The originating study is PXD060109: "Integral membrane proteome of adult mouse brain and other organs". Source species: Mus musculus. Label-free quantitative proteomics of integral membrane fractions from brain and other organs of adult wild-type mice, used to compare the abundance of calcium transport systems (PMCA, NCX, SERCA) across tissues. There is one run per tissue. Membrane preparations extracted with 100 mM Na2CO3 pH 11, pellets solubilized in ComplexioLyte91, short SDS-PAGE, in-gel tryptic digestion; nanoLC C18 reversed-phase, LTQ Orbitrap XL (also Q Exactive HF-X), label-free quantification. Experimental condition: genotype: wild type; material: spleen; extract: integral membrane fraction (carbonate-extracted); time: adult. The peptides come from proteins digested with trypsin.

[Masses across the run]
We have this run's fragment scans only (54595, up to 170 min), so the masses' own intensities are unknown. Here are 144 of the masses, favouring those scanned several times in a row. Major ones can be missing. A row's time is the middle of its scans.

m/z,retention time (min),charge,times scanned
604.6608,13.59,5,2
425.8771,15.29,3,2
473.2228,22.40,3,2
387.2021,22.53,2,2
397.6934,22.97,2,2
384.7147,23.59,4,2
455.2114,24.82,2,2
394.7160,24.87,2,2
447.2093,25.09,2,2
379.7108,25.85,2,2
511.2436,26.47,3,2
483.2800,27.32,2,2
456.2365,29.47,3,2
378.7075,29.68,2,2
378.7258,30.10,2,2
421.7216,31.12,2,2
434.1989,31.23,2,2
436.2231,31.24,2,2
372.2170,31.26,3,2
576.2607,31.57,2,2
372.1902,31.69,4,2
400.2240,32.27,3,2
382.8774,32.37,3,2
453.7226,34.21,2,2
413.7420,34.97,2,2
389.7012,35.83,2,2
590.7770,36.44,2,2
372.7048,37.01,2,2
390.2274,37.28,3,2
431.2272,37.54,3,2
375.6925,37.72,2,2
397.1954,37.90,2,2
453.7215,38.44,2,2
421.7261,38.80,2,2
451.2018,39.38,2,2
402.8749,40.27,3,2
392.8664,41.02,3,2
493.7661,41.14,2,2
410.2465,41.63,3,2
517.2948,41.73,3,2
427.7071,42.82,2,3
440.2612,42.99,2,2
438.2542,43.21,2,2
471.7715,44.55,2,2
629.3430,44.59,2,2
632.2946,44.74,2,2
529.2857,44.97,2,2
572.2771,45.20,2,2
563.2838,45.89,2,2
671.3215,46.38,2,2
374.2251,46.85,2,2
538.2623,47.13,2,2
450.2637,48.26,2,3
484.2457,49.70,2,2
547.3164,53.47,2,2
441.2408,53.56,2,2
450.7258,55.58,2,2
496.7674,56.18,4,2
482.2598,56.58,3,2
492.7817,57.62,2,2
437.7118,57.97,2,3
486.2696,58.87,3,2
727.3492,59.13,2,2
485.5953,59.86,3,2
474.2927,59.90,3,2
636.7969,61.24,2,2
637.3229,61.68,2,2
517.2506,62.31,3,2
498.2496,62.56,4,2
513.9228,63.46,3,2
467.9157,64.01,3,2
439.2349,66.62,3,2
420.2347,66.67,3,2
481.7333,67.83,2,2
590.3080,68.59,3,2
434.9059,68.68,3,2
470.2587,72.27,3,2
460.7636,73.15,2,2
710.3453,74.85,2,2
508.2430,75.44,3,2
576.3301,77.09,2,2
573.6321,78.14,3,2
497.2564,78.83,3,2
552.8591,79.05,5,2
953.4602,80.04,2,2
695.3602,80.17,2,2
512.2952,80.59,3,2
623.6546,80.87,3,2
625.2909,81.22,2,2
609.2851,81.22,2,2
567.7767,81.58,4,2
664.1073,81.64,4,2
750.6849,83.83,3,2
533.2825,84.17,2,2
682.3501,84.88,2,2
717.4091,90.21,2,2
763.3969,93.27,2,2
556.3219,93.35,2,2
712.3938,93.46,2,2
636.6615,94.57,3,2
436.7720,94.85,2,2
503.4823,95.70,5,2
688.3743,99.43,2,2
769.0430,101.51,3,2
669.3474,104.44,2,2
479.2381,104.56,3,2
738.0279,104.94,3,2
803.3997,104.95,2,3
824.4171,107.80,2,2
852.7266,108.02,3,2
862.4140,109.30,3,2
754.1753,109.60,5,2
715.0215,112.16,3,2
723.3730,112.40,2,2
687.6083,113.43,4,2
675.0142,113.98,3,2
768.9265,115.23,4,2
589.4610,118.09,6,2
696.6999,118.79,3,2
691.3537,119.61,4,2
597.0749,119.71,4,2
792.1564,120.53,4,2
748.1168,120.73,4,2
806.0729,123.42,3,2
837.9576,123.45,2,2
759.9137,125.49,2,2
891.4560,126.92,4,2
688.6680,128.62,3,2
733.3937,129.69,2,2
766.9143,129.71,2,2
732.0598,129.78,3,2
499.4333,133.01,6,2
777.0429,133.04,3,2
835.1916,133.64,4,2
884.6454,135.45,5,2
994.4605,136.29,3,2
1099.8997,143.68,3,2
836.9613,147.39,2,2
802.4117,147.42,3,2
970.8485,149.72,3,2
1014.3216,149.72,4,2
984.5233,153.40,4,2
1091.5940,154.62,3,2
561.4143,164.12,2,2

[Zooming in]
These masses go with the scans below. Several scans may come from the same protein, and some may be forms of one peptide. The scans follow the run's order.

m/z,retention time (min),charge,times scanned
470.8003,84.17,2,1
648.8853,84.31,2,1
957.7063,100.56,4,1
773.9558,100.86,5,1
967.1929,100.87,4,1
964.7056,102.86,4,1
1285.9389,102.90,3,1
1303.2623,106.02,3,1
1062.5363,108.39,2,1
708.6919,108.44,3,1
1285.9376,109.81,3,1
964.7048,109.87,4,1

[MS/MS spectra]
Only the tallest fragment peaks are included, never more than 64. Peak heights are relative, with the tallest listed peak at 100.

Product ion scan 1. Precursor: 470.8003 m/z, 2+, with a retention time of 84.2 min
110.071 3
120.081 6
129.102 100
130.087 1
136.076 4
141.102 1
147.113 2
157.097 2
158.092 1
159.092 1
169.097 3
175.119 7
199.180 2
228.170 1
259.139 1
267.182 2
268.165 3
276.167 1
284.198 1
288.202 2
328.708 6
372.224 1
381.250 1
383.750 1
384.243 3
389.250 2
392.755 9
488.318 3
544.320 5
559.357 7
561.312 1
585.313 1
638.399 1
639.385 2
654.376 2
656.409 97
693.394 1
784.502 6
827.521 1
Top candidate: GVKPAVLTR
How sure: almost certain
Ion assignments: 129.102 = a2, 141.102 = int(PA-28), 157.097 = b2, 158.092 = y1-17, 169.097 = int(PA), 175.119 = y1, 228.170 = int(VK), 259.139 = y2-17, 267.182 = b3-18, 268.165 = b3-17, 276.167 = y2, 284.198 = int(AVL), 328.708 = y6^2+, 372.224 = y3-17, 381.250 = int(PAVL), 384.243 = y7-17^2+, 389.250 = y3, 392.755 = y7^2+, 488.318 = y4, 559.357 = y5, 638.399 = y6-18, 639.385 = y6-17, 656.409 = y6, 784.502 = y7

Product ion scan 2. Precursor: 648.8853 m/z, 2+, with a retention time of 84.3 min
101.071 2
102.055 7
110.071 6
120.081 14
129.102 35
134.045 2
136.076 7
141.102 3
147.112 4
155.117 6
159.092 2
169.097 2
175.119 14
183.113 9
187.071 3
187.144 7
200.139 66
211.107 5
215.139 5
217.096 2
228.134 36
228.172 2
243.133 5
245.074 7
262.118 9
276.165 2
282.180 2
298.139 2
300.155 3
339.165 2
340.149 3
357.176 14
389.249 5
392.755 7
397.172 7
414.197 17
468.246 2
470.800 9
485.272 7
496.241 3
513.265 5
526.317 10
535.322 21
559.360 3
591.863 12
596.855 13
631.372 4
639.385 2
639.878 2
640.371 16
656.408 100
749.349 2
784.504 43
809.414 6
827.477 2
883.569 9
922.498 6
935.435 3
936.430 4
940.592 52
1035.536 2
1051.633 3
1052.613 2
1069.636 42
Against scan 1, the neutral mass is about 356.17 Da heavier. Recurring here: that scan's y1, y2, y3, y5, y6, y7 and y7^2+. Shifted by that mass: scan 1's b2 to 513.265 (b5 here).
Top candidate: NLEGVKPAVLTR
How sure: almost certain
Ion assignments: 102.055 = imm. E, 141.102 = int(PA-28), 169.097 = int(PA), 175.119 = y1, 187.071 = int(EG), 187.144 = int(LT-28), 200.139 = a2, 211.107 = b2-17, 215.139 = int(LT), 228.134 = b2, 228.172 = int(VK), 243.133 = int(LE), 276.165 = y2, 300.155 = int(LEG), 339.165 = b3-18, 340.149 = b3-17, 357.176 = b3, 389.249 = y3, 392.755 = y7^2+, 397.172 = b4-17, 414.197 = b4, 470.800 = y9^2+, 485.272 = a5, 496.241 = b5-17, 513.265 = b5, 526.317 = y10-18^2+, 535.322 = y10^2+, 559.360 = y5, 591.863 = y11^2+, 639.385 = y6-17, 639.878 = p-18^2+, 640.371 = p-17^2+, 656.408 = y6, 784.504 = y7, 883.569 = y8, 940.592 = y9, 1051.633 = y10-18, 1052.613 = y10-17, 1069.636 = y10

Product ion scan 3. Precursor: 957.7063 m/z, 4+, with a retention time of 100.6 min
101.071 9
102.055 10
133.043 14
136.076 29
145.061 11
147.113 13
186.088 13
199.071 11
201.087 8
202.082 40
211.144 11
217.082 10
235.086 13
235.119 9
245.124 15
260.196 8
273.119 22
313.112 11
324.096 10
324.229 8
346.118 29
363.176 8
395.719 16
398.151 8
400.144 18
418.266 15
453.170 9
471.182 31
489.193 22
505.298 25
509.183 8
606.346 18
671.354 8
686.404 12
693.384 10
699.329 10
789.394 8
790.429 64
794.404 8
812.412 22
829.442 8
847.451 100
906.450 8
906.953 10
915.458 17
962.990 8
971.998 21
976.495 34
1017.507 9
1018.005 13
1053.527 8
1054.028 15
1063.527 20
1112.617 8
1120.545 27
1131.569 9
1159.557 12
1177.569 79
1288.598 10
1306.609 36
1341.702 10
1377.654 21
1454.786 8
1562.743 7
Top candidate: SGGASEPLLPHQPSLETQLYC(cam)GQAEGGSEGPSTSGTLK
How sure: almost certain
Ion assignments: 101.071 = imm. Q, 102.055 = imm. E, 133.043 = imm. C(cam), 136.076 = imm. Y, 145.061 = b2, 147.113 = y1, 186.088 = int(GQ), 199.071 = int(SE-18), 201.087 = int(AE), 202.082 = b3, 211.144 = int(PL), 217.082 = int(SE), 235.119 = int(PH), 245.124 = a4, 260.196 = y2, 273.119 = b4, 324.229 = int(PLL), 346.118 = int(C(cam)GQ), 363.176 = int(PHQ), 395.719 = y8^2+, 418.266 = y4, 471.182 = b6-18, 489.193 = b6, 505.298 = y5, 509.183 = int(YC(cam)GQ), 606.346 = y6, 693.384 = y7, 699.329 = b8, 790.429 = y8, 794.404 = b9-18, 812.412 = b9, 829.442 = y9-18, 847.451 = y9, 906.450 = b18-18^2+, 906.953 = b18-18^2+ iso1, 915.458 = b18^2+, 962.990 = b19-18^2+, 971.998 = b19^2+, 976.495 = y10, 1053.527 = b20^2+, 1054.028 = b20^2+ iso1, 1063.527 = y11, 1120.545 = y12, 1159.557 = y13-18, 1177.569 = y13, 1288.598 = y14-18, 1306.609 = y14, 1377.654 = y15, 1562.743 = y17

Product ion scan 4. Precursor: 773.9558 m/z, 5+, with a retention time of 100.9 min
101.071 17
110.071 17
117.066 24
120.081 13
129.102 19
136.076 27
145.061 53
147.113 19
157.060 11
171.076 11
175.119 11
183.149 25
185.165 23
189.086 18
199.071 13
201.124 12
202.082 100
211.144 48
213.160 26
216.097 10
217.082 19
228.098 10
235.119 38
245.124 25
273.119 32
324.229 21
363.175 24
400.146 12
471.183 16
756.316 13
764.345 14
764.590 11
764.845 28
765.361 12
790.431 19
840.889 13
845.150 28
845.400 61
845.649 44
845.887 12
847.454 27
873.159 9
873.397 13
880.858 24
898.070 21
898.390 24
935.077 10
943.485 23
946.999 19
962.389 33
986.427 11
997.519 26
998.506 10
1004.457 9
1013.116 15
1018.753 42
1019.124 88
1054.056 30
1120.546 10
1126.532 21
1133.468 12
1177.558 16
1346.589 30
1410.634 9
Top candidate: SGGASEPLLPHQPSLETQLYC(cam)GQAEGGSEGPSTSGTLK + a calcium ion in place of two protons (+37.947 Da) (site open)
How sure: about even
Ion assignments: 101.071 = imm. Q, 110.071 = imm. H, 117.066 = a2, 129.102 = y1-18, 136.076 = imm. Y, 145.061 = b2, 147.113 = y1, 201.124 = y4-17^2+, 202.082 = b3, 216.097 = int(GAS), 245.124 = a4, 273.119 = b4, 324.229 = int(PLL), 363.175 = int(PHQ), 471.183 = b6-18, 790.431 = y8, 847.454 = y9, 880.858 = y18^2+, 962.389 = y19^2+, 986.427 = y28^3+, 1120.546 = y12, 1126.532 = y32^3+, 1177.558 = y13, 1346.589 = y26^2+, 1410.634 = y27^2+

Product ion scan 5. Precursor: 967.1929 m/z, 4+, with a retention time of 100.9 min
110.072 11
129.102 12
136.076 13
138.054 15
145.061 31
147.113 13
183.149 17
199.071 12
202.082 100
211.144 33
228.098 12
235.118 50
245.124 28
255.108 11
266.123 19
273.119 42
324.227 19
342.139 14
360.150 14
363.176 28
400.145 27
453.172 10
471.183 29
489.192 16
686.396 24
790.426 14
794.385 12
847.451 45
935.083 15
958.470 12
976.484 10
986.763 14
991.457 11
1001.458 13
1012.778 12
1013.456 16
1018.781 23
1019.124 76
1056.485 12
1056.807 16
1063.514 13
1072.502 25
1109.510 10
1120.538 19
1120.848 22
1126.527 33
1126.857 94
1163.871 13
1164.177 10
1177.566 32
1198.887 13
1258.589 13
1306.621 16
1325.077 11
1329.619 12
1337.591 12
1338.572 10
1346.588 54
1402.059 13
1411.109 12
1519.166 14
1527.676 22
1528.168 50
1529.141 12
Top candidate: SGGASEPLLPHQPSLETQLYC(cam)GQAEGGSEGPSTSGTLK and a calcium ion in place of two protons (+37.947 Da), position not fixed by the fragments
How sure: about even
Ion assignments: 110.072 = imm. H, 129.102 = y1-18, 136.076 = imm. Y, 145.061 = b2, 147.113 = y1, 183.149 = int(PL-28), 202.082 = b3, 211.144 = int(PL), 235.118 = int(PH), 245.124 = a4, 255.108 = b4-18, 266.123 = int(HQ), 273.119 = b4, 324.227 = int(PLL), 342.139 = b5-18, 360.150 = b5, 363.176 = int(PHQ), 471.183 = b6-18, 489.192 = b6, 686.396 = int(PLLPHQ), 790.426 = y8, 847.451 = y9, 958.470 = y10-18, 976.484 = y10, 991.457 = y20-17^2+, 1018.781 = y29^3+, 1019.124 = y29^3+ iso1, 1056.485 = y30^3+, 1063.514 = y11, 1072.502 = b20^2+, 1120.538 = y12, 1126.527 = y32^3+, 1126.857 = y32^3+ iso1, 1177.566 = y13, 1306.621 = y14, 1337.591 = y26-18^2+, 1346.588 = y26^2+, 1519.166 = y29-17^2+, 1527.676 = y29^2+, 1528.168 = y29^2+ iso1

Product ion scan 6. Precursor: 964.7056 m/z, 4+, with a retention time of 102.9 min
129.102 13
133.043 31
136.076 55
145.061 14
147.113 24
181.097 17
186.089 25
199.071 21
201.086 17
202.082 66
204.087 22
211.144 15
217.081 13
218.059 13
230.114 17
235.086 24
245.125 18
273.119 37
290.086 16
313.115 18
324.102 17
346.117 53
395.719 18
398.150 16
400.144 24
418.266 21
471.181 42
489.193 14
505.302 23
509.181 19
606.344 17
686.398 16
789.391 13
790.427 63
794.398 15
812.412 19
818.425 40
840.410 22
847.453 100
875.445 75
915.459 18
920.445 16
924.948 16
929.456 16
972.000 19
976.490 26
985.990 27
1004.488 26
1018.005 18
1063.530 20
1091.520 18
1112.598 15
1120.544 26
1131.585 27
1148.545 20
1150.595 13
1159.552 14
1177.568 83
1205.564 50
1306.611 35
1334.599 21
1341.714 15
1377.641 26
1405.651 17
Top candidate: SGGASEPLLPHQPS(fo)LETQLYC(cam)GQAEGGSEGPSTSGTLK
How sure: less likely
Alternatives: SGGASEPLLPHQPSLET(fo)QLYC(cam)GQAEGGSEGPSTSGTLK (less likely); SGGASEPLLPHQPSLETQLYC(cam)GQAEGGS(fo)EGPSTSGTLK (less likely); SGGASEPLLPHQPSLETQLYC(cam)GQAEGGSEGPS(fo)TSGTLK (less likely)
Ion assignments (top candidate): 129.102 = y1-18, 133.043 = imm. C(cam), 136.076 = imm. Y, 145.061 = b2, 147.113 = y1, 186.089 = int(GQ), 199.071 = int(SE-18), 201.086 = int(AE), 202.082 = b3, 211.144 = int(PL), 217.081 = int(SE), 218.059 = int(C(cam)G), 230.114 = int(TQ), 245.125 = a4, 273.119 = b4, 324.102 = int(YC(cam)), 346.117 = int(C(cam)GQ), 395.719 = y8^2+, 418.266 = y4, 471.181 = b6-18, 489.193 = b6, 505.302 = y5, 509.181 = int(YC(cam)GQ), 606.344 = y6, 686.398 = int(PLLPHQ), 790.427 = y8, 794.398 = b9-18, 812.412 = b9, 847.453 = y9, 920.445 = b18-18^2+, 929.456 = b18^2+, 976.490 = y10, 985.990 = b19^2+, 1063.530 = y11, 1120.544 = y12, 1159.552 = y13-18, 1177.568 = y13, 1306.611 = y14, 1377.641 = y15, 1405.651 = y27^2+

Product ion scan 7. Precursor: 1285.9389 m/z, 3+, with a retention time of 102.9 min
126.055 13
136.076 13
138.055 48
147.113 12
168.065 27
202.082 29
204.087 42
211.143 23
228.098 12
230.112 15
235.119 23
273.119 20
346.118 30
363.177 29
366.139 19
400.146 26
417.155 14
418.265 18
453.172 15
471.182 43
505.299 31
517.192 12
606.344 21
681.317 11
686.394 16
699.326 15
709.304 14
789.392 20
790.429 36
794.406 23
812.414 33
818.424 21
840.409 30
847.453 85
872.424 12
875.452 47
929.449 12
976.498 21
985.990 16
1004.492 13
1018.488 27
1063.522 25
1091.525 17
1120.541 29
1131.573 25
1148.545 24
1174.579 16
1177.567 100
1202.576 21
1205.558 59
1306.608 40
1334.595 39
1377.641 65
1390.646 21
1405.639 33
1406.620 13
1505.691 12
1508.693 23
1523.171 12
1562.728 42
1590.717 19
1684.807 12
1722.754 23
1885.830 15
Relative to scan 3, this peptide measures about 28.00 Da heavier. Shared peaks include scan 3's y9, y10, y11, y12, y13, y14, y15 and y17. Moved by the same mass, divided by the ion's charge: scan 3's b18^2+ to 929.449, b19^2+ to 985.990.
Top candidate: SGGASEPLLPHQPS(fo)LETQLYC(cam)GQAEGGSEGPSTSGTLK
How sure: about even
Alternatives: SGGASEPLLPHQPSLET(fo)QLYC(cam)GQAEGGSEGPSTSGTLK (less likely)
Ion assignments (top candidate): 136.076 = imm. Y, 147.113 = y1, 202.082 = b3, 211.143 = int(PL), 230.112 = int(TQ), 235.119 = int(PH), 273.119 = b4, 346.118 = int(C(cam)GQ), 363.177 = int(PHQ), 417.155 = int(C(cam)GQA), 418.265 = y4, 471.182 = b6-18, 505.299 = y5, 606.344 = y6, 681.317 = b8-18, 686.394 = int(PLLPHQ), 699.326 = b8, 790.429 = y8, 794.406 = b9-18, 812.414 = b9, 847.453 = y9, 929.449 = b18^2+, 976.498 = y10, 985.990 = b19^2+, 1063.522 = y11, 1120.541 = y12, 1174.579 = b12, 1177.567 = y13, 1306.608 = y14, 1377.641 = y15, 1405.639 = y27^2+, 1505.691 = y16, 1562.728 = y17, 1722.754 = y18, 1885.830 = y19

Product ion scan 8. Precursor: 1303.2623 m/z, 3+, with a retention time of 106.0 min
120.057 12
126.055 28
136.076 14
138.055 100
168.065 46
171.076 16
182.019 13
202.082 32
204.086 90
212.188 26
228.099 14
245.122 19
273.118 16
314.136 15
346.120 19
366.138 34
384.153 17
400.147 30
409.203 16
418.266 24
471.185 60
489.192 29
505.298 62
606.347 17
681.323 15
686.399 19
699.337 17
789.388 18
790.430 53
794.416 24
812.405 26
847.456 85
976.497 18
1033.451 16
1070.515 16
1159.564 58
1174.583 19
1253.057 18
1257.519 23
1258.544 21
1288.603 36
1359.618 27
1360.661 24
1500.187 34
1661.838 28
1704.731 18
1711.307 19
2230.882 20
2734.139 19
Compared with scan 3, the neutral mass is about 79.97 Da heavier. The peaks in common include that scan's b8, b9, y4, y5, y6, y8, y9 and y10. Shifted by that mass: that scan's y13 to 1257.519.
Top candidate: SGGASEPLLPHQPSLETQLYC(cam)GQAEGGS(ph)EGPSTSGTLK
How sure: highly likely
Ion assignments: 136.076 = imm. Y, 202.082 = b3, 245.122 = a4, 273.118 = b4, 314.136 = int(SEP), 346.120 = int(C(cam)GQ), 418.266 = y4, 471.185 = b6-18, 489.192 = b6, 505.298 = y5, 606.347 = y6, 681.323 = b8-18, 686.399 = int(PLLPHQ), 699.337 = b8, 790.430 = y8, 794.416 = b9-18, 812.405 = b9, 847.456 = y9, 976.497 = y10, 1159.564 = y13-98, 1174.583 = b12, 1257.519 = y13, 1288.603 = y14-98, 1359.618 = y15-98, 1500.187 = y28^2+, 1704.731 = y18-98, 2734.139 = y26

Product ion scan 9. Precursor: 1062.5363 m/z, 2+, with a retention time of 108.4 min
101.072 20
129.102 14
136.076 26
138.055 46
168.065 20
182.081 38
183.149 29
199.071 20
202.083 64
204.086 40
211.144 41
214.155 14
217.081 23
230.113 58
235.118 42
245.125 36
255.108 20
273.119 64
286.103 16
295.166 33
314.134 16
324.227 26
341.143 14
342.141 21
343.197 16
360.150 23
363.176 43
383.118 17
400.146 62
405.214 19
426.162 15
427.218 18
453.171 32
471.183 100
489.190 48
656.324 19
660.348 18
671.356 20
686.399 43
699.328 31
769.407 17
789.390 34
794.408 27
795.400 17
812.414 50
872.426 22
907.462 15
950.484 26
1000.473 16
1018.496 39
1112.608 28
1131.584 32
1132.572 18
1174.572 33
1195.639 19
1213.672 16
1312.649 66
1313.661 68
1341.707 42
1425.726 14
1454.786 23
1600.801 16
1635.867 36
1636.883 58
Relative to scan 3, the neutral mass is about 1703.74 Da lighter. Recurring here: that scan's b3, b4, b6, b8 and b9.
Top candidate: SGGASEPLLPHQPSLETQLY
How sure: almost certain
Ion assignments: 101.072 = imm. Q, 136.076 = imm. Y, 182.081 = y1, 202.083 = b3, 245.125 = a4, 255.108 = b4-18, 273.119 = b4, 295.166 = y2, 314.134 = int(SEP), 324.227 = int(PLL), 342.141 = b5-18, 343.197 = int(TQL), 360.150 = b5, 363.176 = int(PHQ), 405.214 = y3-18, 427.218 = int(SEPL), 471.183 = b6-18, 489.190 = b6, 656.324 = int(PSLETQ), 660.348 = int(PHQPSL), 686.399 = int(PLLPHQ), 699.328 = b8, 794.408 = b9-18, 812.414 = b9, 950.484 = y8, 1174.572 = b12, 1312.649 = y11, 1313.661 = y11 iso1, 1425.726 = y12, 1600.801 = b16, 1635.867 = y14, 1636.883 = y14 iso1

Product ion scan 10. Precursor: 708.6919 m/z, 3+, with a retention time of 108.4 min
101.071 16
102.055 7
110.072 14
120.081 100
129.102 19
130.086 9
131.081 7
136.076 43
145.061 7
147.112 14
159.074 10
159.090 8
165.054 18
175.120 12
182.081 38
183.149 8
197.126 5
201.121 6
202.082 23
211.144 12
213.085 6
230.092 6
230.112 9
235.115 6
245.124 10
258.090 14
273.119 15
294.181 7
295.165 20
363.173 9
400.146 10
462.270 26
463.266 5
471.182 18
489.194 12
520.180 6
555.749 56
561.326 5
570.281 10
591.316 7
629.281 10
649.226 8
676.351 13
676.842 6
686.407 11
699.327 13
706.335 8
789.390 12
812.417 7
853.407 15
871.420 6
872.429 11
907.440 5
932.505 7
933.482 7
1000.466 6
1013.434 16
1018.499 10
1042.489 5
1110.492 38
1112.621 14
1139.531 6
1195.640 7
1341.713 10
The same neutral mass as scan 9, at another charge and at about the same time. Recurring here: that scan's b3, b4, b6, b8, b9, y1 and y2.
Top candidate: SGGASEPLLPHQPSLETQLY
How sure: highly likely
Ion assignments: 101.071 = imm. Q, 102.055 = imm. E, 110.072 = imm. H, 136.076 = imm. Y, 145.061 = b2, 182.081 = y1, 202.082 = b3, 245.124 = a4, 273.119 = b4, 295.165 = y2, 471.182 = b6-18, 489.194 = b6, 699.327 = b8, 812.417 = b9

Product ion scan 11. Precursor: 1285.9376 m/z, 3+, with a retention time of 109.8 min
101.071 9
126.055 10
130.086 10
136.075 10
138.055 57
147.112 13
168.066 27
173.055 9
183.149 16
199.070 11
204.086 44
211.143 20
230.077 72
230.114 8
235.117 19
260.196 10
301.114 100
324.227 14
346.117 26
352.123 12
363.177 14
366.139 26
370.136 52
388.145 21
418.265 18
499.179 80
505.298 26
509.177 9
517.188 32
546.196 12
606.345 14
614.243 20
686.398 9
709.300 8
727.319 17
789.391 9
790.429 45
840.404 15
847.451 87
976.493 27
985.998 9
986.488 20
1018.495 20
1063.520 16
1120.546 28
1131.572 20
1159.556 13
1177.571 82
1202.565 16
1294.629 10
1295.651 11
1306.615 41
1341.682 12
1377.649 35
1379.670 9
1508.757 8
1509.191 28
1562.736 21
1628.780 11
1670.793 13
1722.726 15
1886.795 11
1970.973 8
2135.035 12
Relative to scan 3, this peptide measures about 27.99 Da heavier. The peaks in common include scan 3's y9, y10, y11, y12, y13, y14, y15 and y17. Moved by the same mass: scan 3's b2 to 173.055, b3 to 230.077, b4 to 301.114, b6 to 517.188, b8 to 727.319.
Top candidate: (fo)-SGGASEPLLPHQPSLETQLYC(cam)GQAEGGSEGPSTSGTLK
How sure: highly likely
Ion assignments: 101.071 = imm. Q, 130.086 = y1-17, 136.075 = imm. Y, 147.112 = y1, 173.055 = b2, 183.149 = int(PL-28), 211.143 = int(PL), 230.077 = b3, 230.114 = int(TQ), 235.117 = int(PH), 260.196 = y2, 301.114 = b4, 324.227 = int(PLL), 346.117 = int(C(cam)GQ), 363.177 = int(PHQ), 370.136 = b5-18, 388.145 = b5, 418.265 = y4, 499.179 = b6-18, 505.298 = y5, 509.177 = int(YC(cam)GQ), 517.188 = b6, 606.345 = y6, 614.243 = b7, 686.398 = int(PLLPHQ), 727.319 = b8, 790.429 = y8, 840.404 = b9, 847.451 = y9, 976.493 = y10, 985.998 = b19^2+, 1063.520 = y11, 1120.546 = y12, 1159.556 = y13-18, 1177.571 = y13, 1202.565 = b12, 1306.615 = y14, 1377.649 = y15, 1562.736 = y17, 1628.780 = b16, 1970.973 = b19

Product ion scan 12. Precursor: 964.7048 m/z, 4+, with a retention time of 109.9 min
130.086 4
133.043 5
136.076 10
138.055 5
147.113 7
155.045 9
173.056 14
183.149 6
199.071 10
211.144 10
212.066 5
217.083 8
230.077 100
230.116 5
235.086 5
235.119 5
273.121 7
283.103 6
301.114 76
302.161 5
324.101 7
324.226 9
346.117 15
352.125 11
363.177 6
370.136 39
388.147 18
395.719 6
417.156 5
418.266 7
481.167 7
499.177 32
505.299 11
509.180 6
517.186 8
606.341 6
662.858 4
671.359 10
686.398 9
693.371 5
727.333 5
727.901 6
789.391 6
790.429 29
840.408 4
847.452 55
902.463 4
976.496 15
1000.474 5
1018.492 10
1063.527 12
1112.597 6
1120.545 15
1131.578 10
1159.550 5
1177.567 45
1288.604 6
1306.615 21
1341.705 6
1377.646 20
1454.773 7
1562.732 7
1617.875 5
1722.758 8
Same neutral mass as scan 11, in a different charge state and at about the same time. Shared peaks include that scan's y9, y10, y11, y12, y13, y14, y15 and y17.
Top candidate: (fo)-SGGASEPLLPHQPSLETQLYC(cam)GQAEGGSEGPSTSGTLK
How sure: highly likely
Ion assignments: 130.086 = y1-17, 133.043 = imm. C(cam), 136.076 = imm. Y, 147.113 = y1, 155.045 = b2-18, 173.056 = b2, 183.149 = int(PL-28), 199.071 = int(SE-18), 211.144 = int(PL), 212.066 = b3-18, 217.083 = int(SE), 230.077 = b3, 235.119 = int(PH), 273.121 = a4, 283.103 = b4-18, 301.114 = b4, 324.101 = int(YC(cam)), 324.226 = int(PLL), 346.117 = int(C(cam)GQ), 363.177 = int(PHQ), 370.136 = b5-18, 388.147 = b5, 395.719 = y8^2+, 417.156 = int(C(cam)GQA), 418.266 = y4, 499.177 = b6-18, 505.299 = y5, 509.180 = int(YC(cam)GQ), 517.186 = b6, 606.341 = y6, 686.398 = int(PLLPHQ), 693.371 = y7, 727.333 = b8, 790.429 = y8, 840.408 = b9, 847.452 = y9, 976.496 = y10, 1063.527 = y11, 1120.545 = y12, 1159.550 = y13-18, 1177.567 = y13, 1288.604 = y14-18, 1306.615 = y14, 1377.646 = y15, 1562.732 = y17, 1722.758 = y18

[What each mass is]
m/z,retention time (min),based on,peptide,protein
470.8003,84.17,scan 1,GVKPAVLTR,Slc4a1
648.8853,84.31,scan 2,NLEGVKPAVLTR,Slc4a1
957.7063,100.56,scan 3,SGGASEPLLPHQPSLETQLYC(cam)GQAEGGSEGPSTSGTLK,Slc4a1
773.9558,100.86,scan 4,"SGGASEPLLPHQPSLETQLYC(cam)GQAEGGSEGPSTSGTLK plus a calcium ion in place of two protons (+37.947 Da), site not determined (only a guess)","Slc4a1, if the peptide is right"
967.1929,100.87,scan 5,SGGASEPLLPHQPSLETQLYC(cam)GQAEGGSEGPSTSGTLK with a calcium ion in place of two protons (+37.947 Da) (unlocalised) (only a guess),"Slc4a1, if the peptide is right"
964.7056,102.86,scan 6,SGGASEPLLPHQPS(fo)LETQLYC(cam)GQAEGGSEGPSTSGTLK (only a guess),"Slc4a1, if the peptide is right"
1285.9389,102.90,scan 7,SGGASEPLLPHQPS(fo)LETQLYC(cam)GQAEGGSEGPSTSGTLK (uncertain),"Slc4a1, if the peptide is right"
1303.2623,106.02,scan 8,SGGASEPLLPHQPSLETQLYC(cam)GQAEGGS(ph)EGPSTSGTLK,Slc4a1
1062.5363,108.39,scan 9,SGGASEPLLPHQPSLETQLY,Slc4a1
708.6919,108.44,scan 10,SGGASEPLLPHQPSLETQLY,Slc4a1
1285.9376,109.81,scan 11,(fo)-SGGASEPLLPHQPSLETQLYC(cam)GQAEGGSEGPSTSGTLK,Slc4a1
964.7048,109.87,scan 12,(fo)-SGGASEPLLPHQPSLETQLYC(cam)GQAEGGSEGPSTSGTLK,Slc4a1

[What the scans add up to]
- Scans 1, 2, 3, 8, 9, 10, 11 and 12: 4 peptides of Band 3 anion transport protein (Slc4a1, P04919). These scans cover residues 183-232 of its 929 residues. Scans 4, 5, 6 and 7 may belong here too.